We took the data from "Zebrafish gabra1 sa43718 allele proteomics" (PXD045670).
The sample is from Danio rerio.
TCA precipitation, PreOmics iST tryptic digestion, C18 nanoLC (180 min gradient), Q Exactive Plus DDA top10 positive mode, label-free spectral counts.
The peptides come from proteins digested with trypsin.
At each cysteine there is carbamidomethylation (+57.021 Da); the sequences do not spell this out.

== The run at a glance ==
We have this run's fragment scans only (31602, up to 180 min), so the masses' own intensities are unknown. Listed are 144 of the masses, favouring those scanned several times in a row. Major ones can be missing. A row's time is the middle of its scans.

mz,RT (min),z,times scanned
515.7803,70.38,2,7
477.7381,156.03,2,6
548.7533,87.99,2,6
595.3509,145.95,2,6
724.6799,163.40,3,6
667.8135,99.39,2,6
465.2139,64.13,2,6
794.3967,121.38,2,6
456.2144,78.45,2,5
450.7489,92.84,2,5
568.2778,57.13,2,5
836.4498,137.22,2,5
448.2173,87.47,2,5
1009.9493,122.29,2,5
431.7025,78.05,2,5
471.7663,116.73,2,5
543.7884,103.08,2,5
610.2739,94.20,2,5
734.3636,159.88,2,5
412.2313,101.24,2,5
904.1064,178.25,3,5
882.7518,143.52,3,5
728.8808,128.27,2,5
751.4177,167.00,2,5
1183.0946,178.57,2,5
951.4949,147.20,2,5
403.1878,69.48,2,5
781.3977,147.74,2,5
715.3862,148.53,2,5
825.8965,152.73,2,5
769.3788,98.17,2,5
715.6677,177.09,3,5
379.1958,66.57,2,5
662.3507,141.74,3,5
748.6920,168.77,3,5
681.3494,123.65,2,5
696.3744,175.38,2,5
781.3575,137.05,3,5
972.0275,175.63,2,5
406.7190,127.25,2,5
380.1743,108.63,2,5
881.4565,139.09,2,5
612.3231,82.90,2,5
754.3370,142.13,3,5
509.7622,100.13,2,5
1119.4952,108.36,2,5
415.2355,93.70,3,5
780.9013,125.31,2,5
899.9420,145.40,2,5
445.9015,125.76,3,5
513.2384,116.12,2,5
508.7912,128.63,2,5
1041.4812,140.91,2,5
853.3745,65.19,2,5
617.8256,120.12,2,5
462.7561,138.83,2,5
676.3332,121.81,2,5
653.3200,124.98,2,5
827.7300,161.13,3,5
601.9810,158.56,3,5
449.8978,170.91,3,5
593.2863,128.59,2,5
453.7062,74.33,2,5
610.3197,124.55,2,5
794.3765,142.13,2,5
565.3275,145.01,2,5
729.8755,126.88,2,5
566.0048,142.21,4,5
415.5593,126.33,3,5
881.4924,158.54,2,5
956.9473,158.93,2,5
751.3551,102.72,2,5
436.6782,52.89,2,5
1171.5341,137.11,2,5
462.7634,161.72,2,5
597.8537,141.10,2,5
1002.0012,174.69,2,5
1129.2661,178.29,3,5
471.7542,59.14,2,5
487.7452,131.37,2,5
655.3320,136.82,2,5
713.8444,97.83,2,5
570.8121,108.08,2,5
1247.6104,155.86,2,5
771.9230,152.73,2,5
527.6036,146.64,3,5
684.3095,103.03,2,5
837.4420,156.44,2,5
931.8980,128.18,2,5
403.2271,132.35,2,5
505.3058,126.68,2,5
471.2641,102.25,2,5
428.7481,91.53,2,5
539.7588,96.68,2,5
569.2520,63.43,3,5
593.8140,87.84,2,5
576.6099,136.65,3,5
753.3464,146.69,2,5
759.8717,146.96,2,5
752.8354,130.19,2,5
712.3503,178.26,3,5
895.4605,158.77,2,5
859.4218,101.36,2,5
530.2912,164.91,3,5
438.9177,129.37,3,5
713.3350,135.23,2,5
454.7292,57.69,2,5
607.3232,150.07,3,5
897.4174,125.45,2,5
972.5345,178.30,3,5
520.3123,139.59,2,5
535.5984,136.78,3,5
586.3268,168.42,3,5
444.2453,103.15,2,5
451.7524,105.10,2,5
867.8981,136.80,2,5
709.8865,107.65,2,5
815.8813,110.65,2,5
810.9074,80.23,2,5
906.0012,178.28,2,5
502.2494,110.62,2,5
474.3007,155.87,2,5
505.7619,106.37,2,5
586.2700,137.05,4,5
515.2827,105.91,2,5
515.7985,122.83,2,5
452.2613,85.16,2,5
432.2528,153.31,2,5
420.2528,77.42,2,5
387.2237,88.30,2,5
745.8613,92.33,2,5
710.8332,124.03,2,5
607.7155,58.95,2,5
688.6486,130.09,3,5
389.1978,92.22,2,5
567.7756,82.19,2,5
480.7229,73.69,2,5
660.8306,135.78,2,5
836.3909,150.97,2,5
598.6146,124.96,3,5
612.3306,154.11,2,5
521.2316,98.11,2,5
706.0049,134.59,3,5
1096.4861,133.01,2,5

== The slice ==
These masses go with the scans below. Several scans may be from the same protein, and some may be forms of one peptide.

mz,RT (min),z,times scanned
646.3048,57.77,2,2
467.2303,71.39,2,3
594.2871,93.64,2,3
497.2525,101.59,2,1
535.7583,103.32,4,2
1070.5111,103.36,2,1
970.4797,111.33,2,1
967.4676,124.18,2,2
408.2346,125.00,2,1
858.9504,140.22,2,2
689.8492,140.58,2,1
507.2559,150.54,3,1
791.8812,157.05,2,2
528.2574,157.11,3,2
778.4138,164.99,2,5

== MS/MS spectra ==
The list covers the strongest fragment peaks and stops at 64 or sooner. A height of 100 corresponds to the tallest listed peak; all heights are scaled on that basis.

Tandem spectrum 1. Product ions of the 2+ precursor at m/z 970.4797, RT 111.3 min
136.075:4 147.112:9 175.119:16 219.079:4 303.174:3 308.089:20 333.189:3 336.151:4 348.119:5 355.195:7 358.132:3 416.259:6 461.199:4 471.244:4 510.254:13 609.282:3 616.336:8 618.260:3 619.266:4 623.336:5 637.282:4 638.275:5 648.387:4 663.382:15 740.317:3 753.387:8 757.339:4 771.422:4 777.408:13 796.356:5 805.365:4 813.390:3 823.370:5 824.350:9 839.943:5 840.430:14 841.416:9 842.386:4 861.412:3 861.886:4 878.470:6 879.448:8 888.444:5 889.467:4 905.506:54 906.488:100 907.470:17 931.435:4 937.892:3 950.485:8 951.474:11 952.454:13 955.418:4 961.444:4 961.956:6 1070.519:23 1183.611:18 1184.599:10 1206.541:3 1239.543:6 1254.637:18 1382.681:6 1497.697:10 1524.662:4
Peak identities:
| m/z | ion |
|---|---|
| 175.119 | y1 |
| 303.174 | y2 |
| 416.259 | y3 |
| 616.336 | y5 |
| 753.387 | y6 |
| 840.430 | y7 |
| 1070.519 | y9 |
| 1183.611 | y10 |
| 1254.637 | y11 |
| 1382.681 | y12 |
| 1497.697 | y13 |
| 813.390 | y14^2 |
| 757.339 | b7 |
| 1524.662 | b14 |
| 951.474 | y8-H2O |
| 952.454 | y8-NH3 |
| 861.412 | y15-H2O^2 |
| 861.886 | y15-NH3^2 |
| 740.317 | b7-NH3 |
| 961.956 | precursor-NH3^2 |
| 358.132 | int(NQD) |
Possible peptides: {"ISNQDQALTESHAEIQR": 0.99}
Source protein: Golgin subfamily B member 1 isoform X1 (golgb1, A0A8M2BC86)

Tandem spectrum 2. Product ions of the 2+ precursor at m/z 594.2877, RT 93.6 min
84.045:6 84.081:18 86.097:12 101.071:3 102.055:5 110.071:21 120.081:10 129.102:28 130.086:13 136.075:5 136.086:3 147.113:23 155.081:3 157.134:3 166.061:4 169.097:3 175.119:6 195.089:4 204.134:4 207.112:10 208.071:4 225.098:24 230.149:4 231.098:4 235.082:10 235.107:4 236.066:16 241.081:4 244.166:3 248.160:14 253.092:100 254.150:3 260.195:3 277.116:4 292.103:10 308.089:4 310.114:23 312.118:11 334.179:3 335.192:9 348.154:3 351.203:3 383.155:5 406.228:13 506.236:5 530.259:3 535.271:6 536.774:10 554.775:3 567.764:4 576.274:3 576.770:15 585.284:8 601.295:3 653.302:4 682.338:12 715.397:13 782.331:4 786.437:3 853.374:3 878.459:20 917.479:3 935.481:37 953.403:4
Peak identities:
| m/z | ion |
|---|---|
| 147.113 | y1 |
| 248.160 | y2 |
| 335.192 | y3 |
| 406.228 | y4 |
| 535.271 | y5 |
| 682.338 | y6 |
| 878.459 | y8 |
| 935.481 | y9 |
| 536.774 | y10^2 |
| 253.092 | b2 |
| 310.114 | b3 |
| 506.236 | b5 |
| 653.302 | b6 |
| 853.374 | b8 |
| 129.102 | y1-H2O |
| 130.086 | y1-NH3 |
| 230.149 | y2-H2O |
| 917.479 | y9-H2O |
| 235.082 | b2-H2O |
| 292.103 | b3-H2O |
| 225.098 | a2 |
| 585.284 | precursor-H2O^2 |
| 155.081 | int(GP) |
| 195.089 | int(HG) |
| 254.150 | int(GPV) |
| 277.116 | int(FE) |
| 348.154 | int(FEA) |
| 84.045 | E-H2O immonium |
| 84.081 | K-NH3 immonium |
| 102.055 | E immonium |
| 110.071 | H immonium |
| 120.081 | F immonium |
Possible peptides: {"DHGPVFEASTK": 0.99}
Source protein: Cellular retinaldehyde-binding protein b (rlbp1b, Q6P027)

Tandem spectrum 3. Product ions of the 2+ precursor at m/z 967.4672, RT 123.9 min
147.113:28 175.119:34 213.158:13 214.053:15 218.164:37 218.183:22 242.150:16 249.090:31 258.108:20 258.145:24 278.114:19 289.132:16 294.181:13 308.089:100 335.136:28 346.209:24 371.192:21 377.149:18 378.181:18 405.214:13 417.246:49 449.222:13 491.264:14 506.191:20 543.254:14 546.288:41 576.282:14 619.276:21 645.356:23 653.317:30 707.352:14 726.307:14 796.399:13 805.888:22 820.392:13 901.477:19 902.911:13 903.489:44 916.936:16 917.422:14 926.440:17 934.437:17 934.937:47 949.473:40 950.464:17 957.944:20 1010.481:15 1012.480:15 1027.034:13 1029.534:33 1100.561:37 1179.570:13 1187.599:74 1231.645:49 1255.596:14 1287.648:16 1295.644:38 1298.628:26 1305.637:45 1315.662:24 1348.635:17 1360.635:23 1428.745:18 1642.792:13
Peak identities:
| m/z | ion |
|---|---|
| 147.113 | y1 |
| 346.209 | y3 |
| 417.246 | y4 |
| 546.288 | y5 |
| 645.356 | y6 |
| 901.477 | y8 |
| 1029.534 | y9 |
| 1100.561 | y10 |
| 1187.599 | y11 |
| 1315.662 | y12 |
| 1428.745 | y13 |
| 916.936 | y16^2 |
| 249.090 | b2 |
| 377.149 | b3 |
| 506.191 | b4 |
| 619.276 | b5 |
| 258.145 | y2-NH3 |
| 1298.628 | y12-NH3 |
| 371.192 | int(QEL) |
Possible peptides: {"TM(ox)QELQSAQQQVEAAQK": 0.99}
Source protein: KN motif and ankyrin repeat domain-containing protein 2 (kank2, X1WE18)

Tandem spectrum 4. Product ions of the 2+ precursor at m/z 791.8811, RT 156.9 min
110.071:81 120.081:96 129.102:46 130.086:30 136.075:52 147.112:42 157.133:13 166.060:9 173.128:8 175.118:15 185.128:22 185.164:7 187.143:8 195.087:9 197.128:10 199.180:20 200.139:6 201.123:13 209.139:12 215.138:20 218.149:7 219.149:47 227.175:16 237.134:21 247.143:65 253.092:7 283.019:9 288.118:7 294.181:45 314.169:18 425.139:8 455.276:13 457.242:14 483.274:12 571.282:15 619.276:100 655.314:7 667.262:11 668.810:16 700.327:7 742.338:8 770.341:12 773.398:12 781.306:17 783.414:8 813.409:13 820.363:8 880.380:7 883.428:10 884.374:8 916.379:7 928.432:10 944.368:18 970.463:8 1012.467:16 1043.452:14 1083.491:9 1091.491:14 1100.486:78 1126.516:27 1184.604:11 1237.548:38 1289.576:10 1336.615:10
Peak identities:
| m/z | ion |
|---|---|
| 147.112 | y1 |
| 294.181 | y2 |
| 457.242 | y3 |
| 571.282 | y4 |
| 700.327 | y5 |
| 813.409 | y6 |
| 928.432 | y7 |
| 1043.452 | y8 |
| 1100.486 | y9 |
| 1237.548 | y10 |
| 619.276 | y10^2 |
| 1336.615 | y11 |
| 668.810 | y11^2 |
| 742.338 | y12^2 |
| 247.143 | b2 |
| 483.274 | b4 |
| 655.314 | b6 |
| 770.341 | b7 |
| 883.428 | b8 |
| 1012.467 | b9 |
| 1126.516 | b10 |
| 1289.576 | b11 |
| 129.102 | y1-H2O |
| 130.086 | y1-NH3 |
| 219.149 | a2 |
| 455.276 | a4 |
| 195.087 | int(HG) |
| 209.139 | int(VH-CO) |
| 237.134 | int(VH) |
| 425.139 | int(HGDD) |
| 110.071 | H immonium |
| 120.081 | F immonium |
| 136.075 | Y immonium |
Possible peptides: {"VFVHGDDLENYFK": 0.99}
Source protein: Cellular retinaldehyde-binding protein b (rlbp1b, Q6P027)

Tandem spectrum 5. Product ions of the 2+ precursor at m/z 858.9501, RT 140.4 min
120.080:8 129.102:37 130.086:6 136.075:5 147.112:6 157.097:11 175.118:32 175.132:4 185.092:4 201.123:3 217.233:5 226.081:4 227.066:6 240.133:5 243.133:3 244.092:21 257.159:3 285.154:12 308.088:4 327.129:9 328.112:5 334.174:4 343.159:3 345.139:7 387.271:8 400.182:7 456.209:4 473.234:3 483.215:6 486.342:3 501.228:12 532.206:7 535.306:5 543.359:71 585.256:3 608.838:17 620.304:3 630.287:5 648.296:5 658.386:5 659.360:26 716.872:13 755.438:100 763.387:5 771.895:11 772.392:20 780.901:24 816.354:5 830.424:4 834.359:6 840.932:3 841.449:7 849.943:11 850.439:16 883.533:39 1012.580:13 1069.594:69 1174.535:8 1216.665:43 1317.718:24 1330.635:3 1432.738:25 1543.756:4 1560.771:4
Peak identities:
| m/z | ion |
|---|---|
| 175.118 | y1 |
| 387.271 | y3 |
| 486.342 | y4 |
| 543.359 | y5 |
| 658.386 | y6 |
| 755.438 | y7 |
| 883.533 | y8 |
| 1012.580 | y9 |
| 1069.594 | y10 |
| 535.306 | y10^2 |
| 1216.665 | y11 |
| 608.838 | y11^2 |
| 1317.718 | y12 |
| 659.360 | y12^2 |
| 1432.738 | y13 |
| 716.872 | y13^2 |
| 780.901 | y14^2 |
| 157.097 | b2 |
| 285.154 | b3 |
| 400.182 | b4 |
| 501.228 | b5 |
| 648.296 | b6 |
| 834.359 | b8 |
| 1174.535 | b11 |
| 1330.635 | b13 |
| 771.895 | b15^2 |
| 772.392 | y14-NH3^2 |
| 483.215 | b5-H2O |
| 630.287 | b6-H2O |
| 816.354 | b8-H2O |
| 129.102 | a2 |
| 257.159 | a3 |
| 473.234 | a5 |
| 620.304 | a6 |
| 849.943 | precursor-H2O^2 |
| 850.439 | precursor-NH3^2 |
| 244.092 | int(QD) |
| 327.129 | int(QDT-H2O) |
| 343.159 | int(VQD) |
| 345.139 | int(QDT) |
| 120.080 | F immonium |
Possible peptides: {"GVQDTFGEKPDGVLVR": 0.99}
Source protein: Cellular retinaldehyde-binding protein b (rlbp1b, Q6P027)

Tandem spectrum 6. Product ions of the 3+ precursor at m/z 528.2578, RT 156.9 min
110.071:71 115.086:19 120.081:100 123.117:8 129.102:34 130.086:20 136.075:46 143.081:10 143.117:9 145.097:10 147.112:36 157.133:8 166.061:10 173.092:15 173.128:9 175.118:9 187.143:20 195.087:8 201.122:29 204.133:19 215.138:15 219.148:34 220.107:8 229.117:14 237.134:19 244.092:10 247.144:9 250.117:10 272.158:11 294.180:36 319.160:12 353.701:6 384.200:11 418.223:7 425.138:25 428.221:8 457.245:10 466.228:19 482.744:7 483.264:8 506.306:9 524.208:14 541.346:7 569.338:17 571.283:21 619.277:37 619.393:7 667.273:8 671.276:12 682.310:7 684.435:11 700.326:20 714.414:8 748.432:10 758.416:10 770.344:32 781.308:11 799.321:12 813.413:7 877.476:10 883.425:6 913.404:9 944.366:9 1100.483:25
Same neutral mass as scan 4, in a different charge state and at about the same time. Shared peaks include scan 4's y1, y2, y3, y4, y5, y6, y9 and y10^2.
Peak identities:
| m/z | ion |
|---|---|
| 147.112 | y1 |
| 294.180 | y2 |
| 457.245 | y3 |
| 571.283 | y4 |
| 700.326 | y5 |
| 813.413 | y6 |
| 1100.483 | y9 |
| 619.277 | y10^2 |
| 247.144 | b2 |
| 483.264 | b4 |
| 770.344 | b7 |
| 883.425 | b8 |
| 129.102 | y1-H2O |
| 130.086 | y1-NH3 |
| 682.310 | y5-H2O |
| 319.160 | b6-H2O^2 |
| 219.148 | a2 |
| 195.087 | int(HG) |
| 201.122 | int(DL-CO) |
| 229.117 | int(DL) |
| 237.134 | int(VH) |
| 244.092 | int(EN) |
| 384.200 | int(FVH) |
| 425.138 | int(HGDD) |
| 110.071 | H immonium |
| 120.081 | F immonium |
| 136.075 | Y immonium |
Possible peptides: {"VFVHGDDLENYFK": 0.99}
Source protein: Cellular retinaldehyde-binding protein b (rlbp1b, Q6P027)

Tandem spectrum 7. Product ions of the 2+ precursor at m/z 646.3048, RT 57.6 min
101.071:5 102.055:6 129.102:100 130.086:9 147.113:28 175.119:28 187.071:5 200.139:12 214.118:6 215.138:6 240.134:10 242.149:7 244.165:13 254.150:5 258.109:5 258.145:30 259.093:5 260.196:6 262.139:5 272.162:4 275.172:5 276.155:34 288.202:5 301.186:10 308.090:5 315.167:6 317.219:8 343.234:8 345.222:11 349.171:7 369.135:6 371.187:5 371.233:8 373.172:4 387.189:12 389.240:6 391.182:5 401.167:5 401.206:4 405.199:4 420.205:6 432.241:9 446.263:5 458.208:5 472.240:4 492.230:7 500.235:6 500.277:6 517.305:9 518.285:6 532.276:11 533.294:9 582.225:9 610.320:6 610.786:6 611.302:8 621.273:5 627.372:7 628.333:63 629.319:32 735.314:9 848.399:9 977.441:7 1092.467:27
Peak identities:
| m/z | ion |
|---|---|
| 147.113 | y1 |
| 276.155 | y2 |
| 391.182 | y3 |
| 492.230 | y4 |
| 621.273 | y5 |
| 735.314 | y6 |
| 848.399 | y7 |
| 977.441 | y8 |
| 1092.467 | y9 |
| 610.786 | y10^2 |
| 200.139 | b2 |
| 315.167 | b3 |
| 129.102 | y1-H2O |
| 130.086 | y1-NH3 |
| 258.145 | y2-H2O |
| 373.172 | y3-H2O |
| 102.055 | E immonium |
Possible peptides: {"AKDELNETDEK": 0.99}
Source protein: Cellular retinaldehyde-binding protein b (rlbp1b, Q6P027)

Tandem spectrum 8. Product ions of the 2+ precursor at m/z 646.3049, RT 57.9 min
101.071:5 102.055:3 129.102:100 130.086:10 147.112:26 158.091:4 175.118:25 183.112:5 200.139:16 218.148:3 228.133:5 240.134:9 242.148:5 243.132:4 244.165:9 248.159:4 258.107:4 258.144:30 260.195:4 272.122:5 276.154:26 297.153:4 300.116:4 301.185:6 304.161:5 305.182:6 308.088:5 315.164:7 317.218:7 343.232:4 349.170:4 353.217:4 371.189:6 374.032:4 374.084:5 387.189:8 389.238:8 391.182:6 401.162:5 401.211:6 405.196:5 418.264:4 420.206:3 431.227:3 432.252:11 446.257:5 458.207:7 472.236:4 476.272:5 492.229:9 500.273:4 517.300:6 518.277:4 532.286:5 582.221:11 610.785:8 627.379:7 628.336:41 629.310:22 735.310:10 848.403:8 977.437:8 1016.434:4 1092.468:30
Same precursor as scan 7 and at about the same time. Recurring here: that scan's y2, y3, y4, y6, y7, y8, y9 and y10^2.
Peak identities:
| m/z | ion |
|---|---|
| 147.112 | y1 |
| 276.154 | y2 |
| 391.182 | y3 |
| 492.229 | y4 |
| 735.310 | y6 |
| 848.403 | y7 |
| 977.437 | y8 |
| 1092.468 | y9 |
| 610.785 | y10^2 |
| 200.139 | b2 |
| 315.164 | b3 |
| 129.102 | y1-H2O |
| 130.086 | y1-NH3 |
| 258.144 | y2-H2O |
| 183.112 | b2-NH3 |
| 297.153 | b3-H2O |
| 102.055 | E immonium |
Possible peptides: {"AKDELNETDEK": 0.99}
Source protein: Cellular retinaldehyde-binding protein b (rlbp1b, Q6P027)

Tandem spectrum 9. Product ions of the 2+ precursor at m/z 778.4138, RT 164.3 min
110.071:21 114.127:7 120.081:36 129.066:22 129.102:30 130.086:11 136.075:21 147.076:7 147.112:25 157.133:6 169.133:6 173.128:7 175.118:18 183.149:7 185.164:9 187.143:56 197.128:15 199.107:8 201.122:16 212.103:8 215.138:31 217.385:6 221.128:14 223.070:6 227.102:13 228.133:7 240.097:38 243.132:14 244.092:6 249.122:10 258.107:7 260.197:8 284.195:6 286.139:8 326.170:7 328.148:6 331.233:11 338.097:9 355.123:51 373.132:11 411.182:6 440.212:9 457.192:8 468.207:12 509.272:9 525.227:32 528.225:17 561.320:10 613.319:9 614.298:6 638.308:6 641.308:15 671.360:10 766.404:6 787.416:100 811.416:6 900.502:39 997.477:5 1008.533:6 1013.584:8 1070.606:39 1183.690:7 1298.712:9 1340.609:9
Peak identities:
| m/z | ion |
|---|---|
| 147.112 | y1 |
| 260.197 | y2 |
| 331.233 | y3 |
| 561.320 | y5 |
| 787.416 | y7 |
| 900.502 | y8 |
| 1013.584 | y9 |
| 1070.606 | y10 |
| 1183.690 | y11 |
| 1298.712 | y12 |
| 258.107 | b2 |
| 373.132 | b3 |
| 129.102 | y1-H2O |
| 130.086 | y1-NH3 |
| 240.097 | b2-H2O |
| 355.123 | b3-H2O |
| 468.207 | b4-H2O |
| 525.227 | b5-H2O |
| 638.308 | b6-H2O |
| 199.107 | int(PE-CO) |
| 227.102 | int(PE) |
| 244.092 | int(QD) |
| 284.195 | int(LGL) |
| 286.139 | int(DLG) |
| 328.148 | int(PET) |
| 457.192 | int(PETE) |
| 528.225 | int(PETEA) |
| 641.308 | int(PETEAL) |
Possible peptides: {"EQDLGLLPETEALK": 0.99}
Source protein: KN motif and ankyrin repeat domain-containing protein 2 (kank2, X1WE18)

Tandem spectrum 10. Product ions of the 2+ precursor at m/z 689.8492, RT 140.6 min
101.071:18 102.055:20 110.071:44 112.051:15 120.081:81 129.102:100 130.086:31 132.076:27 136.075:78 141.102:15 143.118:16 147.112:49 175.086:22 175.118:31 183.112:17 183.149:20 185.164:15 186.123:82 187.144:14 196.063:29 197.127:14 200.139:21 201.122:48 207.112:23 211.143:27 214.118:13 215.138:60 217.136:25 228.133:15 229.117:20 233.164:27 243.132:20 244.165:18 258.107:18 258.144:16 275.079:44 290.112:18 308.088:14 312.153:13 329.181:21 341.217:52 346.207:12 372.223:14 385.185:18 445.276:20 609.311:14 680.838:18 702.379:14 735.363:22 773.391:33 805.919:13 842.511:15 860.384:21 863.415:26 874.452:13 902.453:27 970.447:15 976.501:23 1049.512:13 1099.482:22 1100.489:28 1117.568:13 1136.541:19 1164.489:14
Peak identities:
| m/z | ion |
|---|---|
| 147.112 | y1 |
| 445.276 | y4 |
| 702.379 | y6 |
| 902.453 | y8 |
| 1049.512 | y9 |
| 1136.541 | y10 |
| 243.132 | b2 |
| 129.102 | y1-H2O |
| 130.086 | y1-NH3 |
| 312.153 | b3-H2O |
| 102.055 | a1 |
| 215.138 | a2 |
| 680.838 | precursor-H2O^2 |
| 101.071 | Q immonium |
| 120.081 | F immonium |
Possible peptides: {"EISFEAEQANIK": 0.85}
Source protein: Golgin subfamily B member 1 isoform X1 (golgb1, A0A8M2BC86)

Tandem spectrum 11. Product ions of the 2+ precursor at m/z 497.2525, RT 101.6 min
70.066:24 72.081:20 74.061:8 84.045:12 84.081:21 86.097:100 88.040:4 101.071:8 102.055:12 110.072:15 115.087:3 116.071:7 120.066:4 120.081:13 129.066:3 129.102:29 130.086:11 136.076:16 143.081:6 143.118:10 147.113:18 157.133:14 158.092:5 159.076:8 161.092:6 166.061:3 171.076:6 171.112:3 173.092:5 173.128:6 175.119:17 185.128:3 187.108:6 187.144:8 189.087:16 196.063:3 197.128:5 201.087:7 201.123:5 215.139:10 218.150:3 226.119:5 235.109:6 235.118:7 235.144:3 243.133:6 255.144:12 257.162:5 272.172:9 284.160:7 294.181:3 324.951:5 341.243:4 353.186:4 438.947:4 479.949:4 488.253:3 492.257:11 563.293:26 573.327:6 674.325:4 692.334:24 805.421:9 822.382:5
Peak identities:
| m/z | ion |
|---|---|
| 175.119 | y1 |
| 272.172 | y2 |
| 492.257 | y4 |
| 563.293 | y5 |
| 692.334 | y6 |
| 805.421 | y7 |
| 189.087 | b2 |
| 158.092 | y1-NH3 |
| 255.144 | y2-NH3 |
| 674.325 | y6-H2O |
| 171.076 | b2-H2O |
| 284.160 | b3-H2O |
| 161.092 | a2 |
| 488.253 | precursor-H2O^2 |
| 101.071 | int(AG-CO) |
| 129.066 | int(AG) |
| 173.092 | int(EA-CO) |
| 187.144 | int(TI-CO) |
| 197.128 | int(TI-H2O) |
| 201.087 | int(EA) |
| 215.139 | int(TI) |
| 243.133 | int(IE) |
| 70.066 | P immonium |
| 74.061 | T immonium |
| 84.045 | E-H2O immonium |
| 86.097 | L/I immonium |
| 102.055 | E immonium |
| 136.076 | Y immonium |
Possible peptides: {"STIEAGYPR": 0.99}
Source protein: a variant or close relative of Cellular retinaldehyde-binding protein b (rlbp1b, Q6P027)

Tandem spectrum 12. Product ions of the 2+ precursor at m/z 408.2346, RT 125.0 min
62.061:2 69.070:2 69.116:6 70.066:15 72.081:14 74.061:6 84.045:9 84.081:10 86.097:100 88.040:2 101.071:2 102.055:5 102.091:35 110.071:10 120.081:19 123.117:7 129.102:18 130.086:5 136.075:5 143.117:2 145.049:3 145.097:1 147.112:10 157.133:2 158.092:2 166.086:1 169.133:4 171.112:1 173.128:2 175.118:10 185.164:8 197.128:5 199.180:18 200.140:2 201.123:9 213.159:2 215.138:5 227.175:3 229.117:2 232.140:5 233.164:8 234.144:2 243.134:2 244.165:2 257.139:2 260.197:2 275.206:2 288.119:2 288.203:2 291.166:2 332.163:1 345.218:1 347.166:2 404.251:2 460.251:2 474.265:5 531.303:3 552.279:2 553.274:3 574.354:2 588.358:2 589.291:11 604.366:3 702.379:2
Peak identities:
| m/z | ion |
|---|---|
| 175.118 | y1 |
| 232.140 | y2 |
| 474.265 | y4 |
| 589.291 | y5 |
| 702.379 | y6 |
| 227.175 | b2 |
| 158.092 | y1-NH3 |
| 199.180 | a2 |
| 84.045 | E-H2O immonium |
| 86.097 | L/I immonium |
| 88.040 | D immonium |
| 102.055 | E immonium |
Possible peptides: {"LLDIEGR": 0.95}
Source protein: Golgin subfamily B member 1 isoform X1 (golgb1, A0A8M2BC86)

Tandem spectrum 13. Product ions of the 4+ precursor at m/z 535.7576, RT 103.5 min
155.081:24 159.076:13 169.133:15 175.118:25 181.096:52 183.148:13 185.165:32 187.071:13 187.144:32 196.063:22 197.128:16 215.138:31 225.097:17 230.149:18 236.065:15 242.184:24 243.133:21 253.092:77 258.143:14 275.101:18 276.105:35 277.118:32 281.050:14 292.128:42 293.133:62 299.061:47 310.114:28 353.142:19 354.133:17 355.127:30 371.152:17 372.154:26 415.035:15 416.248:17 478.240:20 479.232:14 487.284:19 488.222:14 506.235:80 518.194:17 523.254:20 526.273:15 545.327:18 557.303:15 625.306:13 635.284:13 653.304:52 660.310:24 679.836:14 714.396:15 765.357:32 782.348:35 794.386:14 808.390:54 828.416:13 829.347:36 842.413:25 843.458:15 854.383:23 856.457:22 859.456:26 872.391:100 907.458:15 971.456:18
Relative to scan 2, this peptide measures about 952.44 Da heavier. Recurring here: scan 2's b2, b3, b5 and b6.
Peak identities:
| m/z | ion |
|---|---|
| 523.254 | y4 |
| 660.310 | y5 |
| 872.391 | y7 |
| 971.456 | y8 |
| 679.836 | y12^2 |
| 253.092 | b2 |
| 310.114 | b3 |
| 506.235 | b5 |
| 653.304 | b6 |
| 782.348 | b7 |
| 258.143 | y2-NH3 |
| 808.390 | y7-CH4SO |
| 854.383 | y7-H2O |
| 907.458 | y8-CH4SO |
| 488.222 | b5-H2O |
| 225.097 | a2 |
| 478.240 | a5 |
| 625.306 | a6 |
| 416.248 | int(STKV) |
Possible peptides: {"DHGPVFEASTKVPDHTM(ox)QK": 0.99}
Source protein: Cellular retinaldehyde-binding protein b (rlbp1b, Q6P027)

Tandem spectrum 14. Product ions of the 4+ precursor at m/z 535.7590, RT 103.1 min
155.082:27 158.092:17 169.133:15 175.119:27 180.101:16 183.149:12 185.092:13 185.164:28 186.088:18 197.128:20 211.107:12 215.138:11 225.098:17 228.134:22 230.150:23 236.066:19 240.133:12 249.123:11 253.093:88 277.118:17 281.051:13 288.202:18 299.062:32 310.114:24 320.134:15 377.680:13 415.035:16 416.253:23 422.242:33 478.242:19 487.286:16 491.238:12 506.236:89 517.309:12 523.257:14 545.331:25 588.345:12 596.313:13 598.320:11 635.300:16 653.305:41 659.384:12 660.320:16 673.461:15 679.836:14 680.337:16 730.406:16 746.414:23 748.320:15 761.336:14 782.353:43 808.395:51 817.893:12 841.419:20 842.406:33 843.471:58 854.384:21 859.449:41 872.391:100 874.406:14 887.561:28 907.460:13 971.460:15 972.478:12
The same precursor as scan 13 and at about the same time. The peaks in common include scan 13's b5, b6, b7, y4, y5, y7, y8 and y12^2.
Peak identities:
| m/z | ion |
|---|---|
| 523.257 | y4 |
| 660.320 | y5 |
| 872.391 | y7 |
| 971.460 | y8 |
| 679.836 | y12^2 |
| 817.893 | y14^2 |
| 253.093 | b2 |
| 310.114 | b3 |
| 506.236 | b5 |
| 653.305 | b6 |
| 782.353 | b7 |
| 596.313 | y5-CH4SO |
| 808.395 | y7-CH4SO |
| 854.384 | y7-H2O |
| 907.460 | y8-CH4SO |
| 635.300 | b6-H2O |
| 225.098 | a2 |
| 478.242 | a5 |
| 416.253 | int(STKV) |
| 680.337 | y12^2 M+1 |
Possible peptides: {"DHGPVFEASTKVPDHTM(ox)QK": 0.99}
Source protein: Cellular retinaldehyde-binding protein b (rlbp1b, Q6P027)

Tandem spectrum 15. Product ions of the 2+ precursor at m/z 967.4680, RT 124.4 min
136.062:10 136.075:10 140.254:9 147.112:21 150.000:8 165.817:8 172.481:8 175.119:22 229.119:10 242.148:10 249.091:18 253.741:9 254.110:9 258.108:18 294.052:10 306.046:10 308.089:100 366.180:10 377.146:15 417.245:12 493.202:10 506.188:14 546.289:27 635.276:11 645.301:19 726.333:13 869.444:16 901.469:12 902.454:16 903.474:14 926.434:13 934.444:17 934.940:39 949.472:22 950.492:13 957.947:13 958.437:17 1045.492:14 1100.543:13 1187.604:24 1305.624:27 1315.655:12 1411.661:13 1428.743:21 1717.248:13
Same precursor as scan 3 and at about the same time. The peaks in common include that scan's b4, y1, y4, y5, y8, y11, y12 and y13.
Peak identities:
| m/z | ion |
|---|---|
| 147.112 | y1 |
| 417.245 | y4 |
| 546.289 | y5 |
| 901.469 | y8 |
| 1187.604 | y11 |
| 1315.655 | y12 |
| 1428.743 | y13 |
| 249.091 | b2 |
| 377.146 | b3 |
| 506.188 | b4 |
Possible peptides: {"TM(ox)QELQSAQQQVEAAQK": 0.99}
Source protein: KN motif and ankyrin repeat domain-containing protein 2 (kank2, X1WE18)

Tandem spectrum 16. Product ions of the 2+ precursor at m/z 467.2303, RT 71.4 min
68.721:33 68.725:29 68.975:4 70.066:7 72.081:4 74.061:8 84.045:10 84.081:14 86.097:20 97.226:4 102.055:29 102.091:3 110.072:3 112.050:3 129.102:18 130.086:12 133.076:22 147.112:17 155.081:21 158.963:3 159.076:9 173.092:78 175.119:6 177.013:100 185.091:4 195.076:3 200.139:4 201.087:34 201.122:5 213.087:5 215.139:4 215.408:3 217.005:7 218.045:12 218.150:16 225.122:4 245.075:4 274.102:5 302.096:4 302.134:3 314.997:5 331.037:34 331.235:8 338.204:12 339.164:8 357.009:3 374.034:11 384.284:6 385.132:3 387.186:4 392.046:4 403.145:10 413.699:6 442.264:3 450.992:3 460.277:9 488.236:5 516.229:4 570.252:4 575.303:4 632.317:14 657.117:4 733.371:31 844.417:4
Peak identities:
| m/z | ion |
|---|---|
| 147.112 | y1 |
| 218.150 | y2 |
| 331.235 | y3 |
| 460.277 | y4 |
| 575.303 | y5 |
| 632.317 | y6 |
| 733.371 | y7 |
| 201.087 | b2 |
| 302.134 | b3 |
| 129.102 | y1-H2O |
| 130.086 | y1-NH3 |
| 200.139 | y2-H2O |
| 201.122 | y2-NH3 |
| 442.264 | y4-H2O |
| 173.092 | a2 |
| 274.102 | int(TGD) |
| 302.096 | int(GDE) |
| 403.145 | int(ETGD) |
| 74.061 | T immonium |
| 84.045 | E-H2O immonium |
| 84.081 | K-NH3 immonium |
| 86.097 | L/I immonium |
| 102.055 | E immonium |
Possible peptides: {"AETGDELAK": 0.99}
Source protein: Cellular retinaldehyde-binding protein b (rlbp1b, Q6P027)

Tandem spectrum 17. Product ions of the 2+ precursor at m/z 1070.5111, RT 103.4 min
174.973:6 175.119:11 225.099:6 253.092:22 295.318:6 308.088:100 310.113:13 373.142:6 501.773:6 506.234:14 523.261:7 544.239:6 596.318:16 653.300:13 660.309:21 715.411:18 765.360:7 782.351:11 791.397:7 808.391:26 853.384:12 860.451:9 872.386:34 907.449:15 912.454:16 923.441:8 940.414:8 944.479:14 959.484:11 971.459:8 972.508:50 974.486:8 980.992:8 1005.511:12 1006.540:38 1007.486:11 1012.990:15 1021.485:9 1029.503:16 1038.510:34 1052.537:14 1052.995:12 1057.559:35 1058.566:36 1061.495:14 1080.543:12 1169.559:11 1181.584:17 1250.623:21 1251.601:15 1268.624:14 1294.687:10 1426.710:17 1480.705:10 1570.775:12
The same neutral mass as scan 14, in a different charge state and at about the same time. Shared peaks include scan 14's b3, b5, b6, b7, y4, y5, y7 and y8.
Peak identities:
| m/z | ion |
|---|---|
| 523.261 | y4 |
| 660.309 | y5 |
| 872.386 | y7 |
| 971.459 | y8 |
| 944.479 | y17^2 |
| 1012.990 | y18^2 |
| 253.092 | b2 |
| 310.113 | b3 |
| 506.234 | b5 |
| 653.300 | b6 |
| 782.351 | b7 |
| 853.384 | b8 |
| 940.414 | b9 |
| 1169.559 | b11 |
| 1268.624 | b12 |
| 1480.705 | b14 |
| 596.318 | y5-CH4SO |
| 808.391 | y7-CH4SO |
| 1570.775 | y14-CH4SO |
| 907.449 | y16-NH3^2 |
| 980.992 | y18-CH4SO^2 |
| 1250.623 | b12-H2O |
| 1251.601 | b12-NH3 |
| 225.099 | a2 |
| 1038.510 | precursor-CH4SO^2 |
| 1061.495 | precursor-H2O^2 |
Possible peptides: {"DHGPVFEASTKVPDHTM(ox)QK": 0.99}
Source protein: Cellular retinaldehyde-binding protein b (rlbp1b, Q6P027)

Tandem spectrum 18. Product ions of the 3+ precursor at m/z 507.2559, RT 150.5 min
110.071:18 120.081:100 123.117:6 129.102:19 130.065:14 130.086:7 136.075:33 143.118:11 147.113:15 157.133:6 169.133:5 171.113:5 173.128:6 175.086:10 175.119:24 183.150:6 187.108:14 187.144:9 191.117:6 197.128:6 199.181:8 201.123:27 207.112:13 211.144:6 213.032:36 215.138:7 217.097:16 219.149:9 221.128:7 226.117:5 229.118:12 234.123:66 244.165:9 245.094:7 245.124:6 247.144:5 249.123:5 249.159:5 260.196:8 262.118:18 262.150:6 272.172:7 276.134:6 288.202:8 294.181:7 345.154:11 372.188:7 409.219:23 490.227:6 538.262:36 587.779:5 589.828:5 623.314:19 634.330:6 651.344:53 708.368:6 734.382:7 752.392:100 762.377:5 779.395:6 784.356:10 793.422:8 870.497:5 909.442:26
Peak identities:
| m/z | ion |
|---|---|
| 175.119 | y1 |
| 288.202 | y2 |
| 623.314 | y5 |
| 587.779 | y10^2 |
| 247.144 | b2 |
| 784.356 | b7 |
| 219.149 | a2 |
| 110.071 | H immonium |
| 120.081 | F immonium |
| 136.075 | Y immonium |
Possible peptides: {"VFVHGDELDGYLR": 0.99}
Source protein: a variant or close relative of Cellular retinaldehyde-binding protein b (rlbp1b, Q6P027)
Probable second peptide in the scan: NFTLEFSR/2 at m/z 507.26, with b2 262.118, y2 262.150, y3 409.219, y4 538.262, y5 651.344, y6 752.392

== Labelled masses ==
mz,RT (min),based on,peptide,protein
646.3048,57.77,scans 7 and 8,AKDELNETDEK,rlbp1b
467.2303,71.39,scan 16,AETGDELAK,rlbp1b
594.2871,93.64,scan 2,DHGPVFEASTK,rlbp1b
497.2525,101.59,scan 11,STIEAGYPR,a variant or close relative of rlbp1b
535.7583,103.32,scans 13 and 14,DHGPVFEASTKVPDHTM(ox)QK,rlbp1b
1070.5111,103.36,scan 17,DHGPVFEASTKVPDHTM(ox)QK,rlbp1b
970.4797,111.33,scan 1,ISNQDQALTESHAEIQR,golgb1
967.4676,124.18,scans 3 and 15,TM(ox)QELQSAQQQVEAAQK,kank2
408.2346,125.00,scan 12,LLDIEGR,golgb1
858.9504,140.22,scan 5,GVQDTFGEKPDGVLVR,rlbp1b
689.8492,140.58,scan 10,EISFEAEQANIK,golgb1
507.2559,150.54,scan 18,VFVHGDELDGYLR,a variant or close relative of rlbp1b
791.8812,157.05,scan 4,VFVHGDDLENYFK,rlbp1b
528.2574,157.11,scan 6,VFVHGDDLENYFK,rlbp1b
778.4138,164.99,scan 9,EQDLGLLPETEALK,kank2

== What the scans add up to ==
- Scans 1, 10 and 12: 3 peptides of Golgin subfamily B member 1 isoform X1 (golgb1, A0A8M2BC86). These scans cover residues 485-496, 1304-1310 and 1508-1524 of its 3356 residues.
- Scans 2, 4, 5, 6, 7, 8, 11, 13, 14, 16, 17 and 18: 8 peptides of Cellular retinaldehyde-binding protein b (rlbp1b, Q6P027) or of its close relatives.
- Scans 3, 9 and 15: 2 peptides of KN motif and ankyrin repeat domain-containing protein 2 (kank2, X1WE18). These scans cover residues 340-353 and 366-382 of its 1085 residues.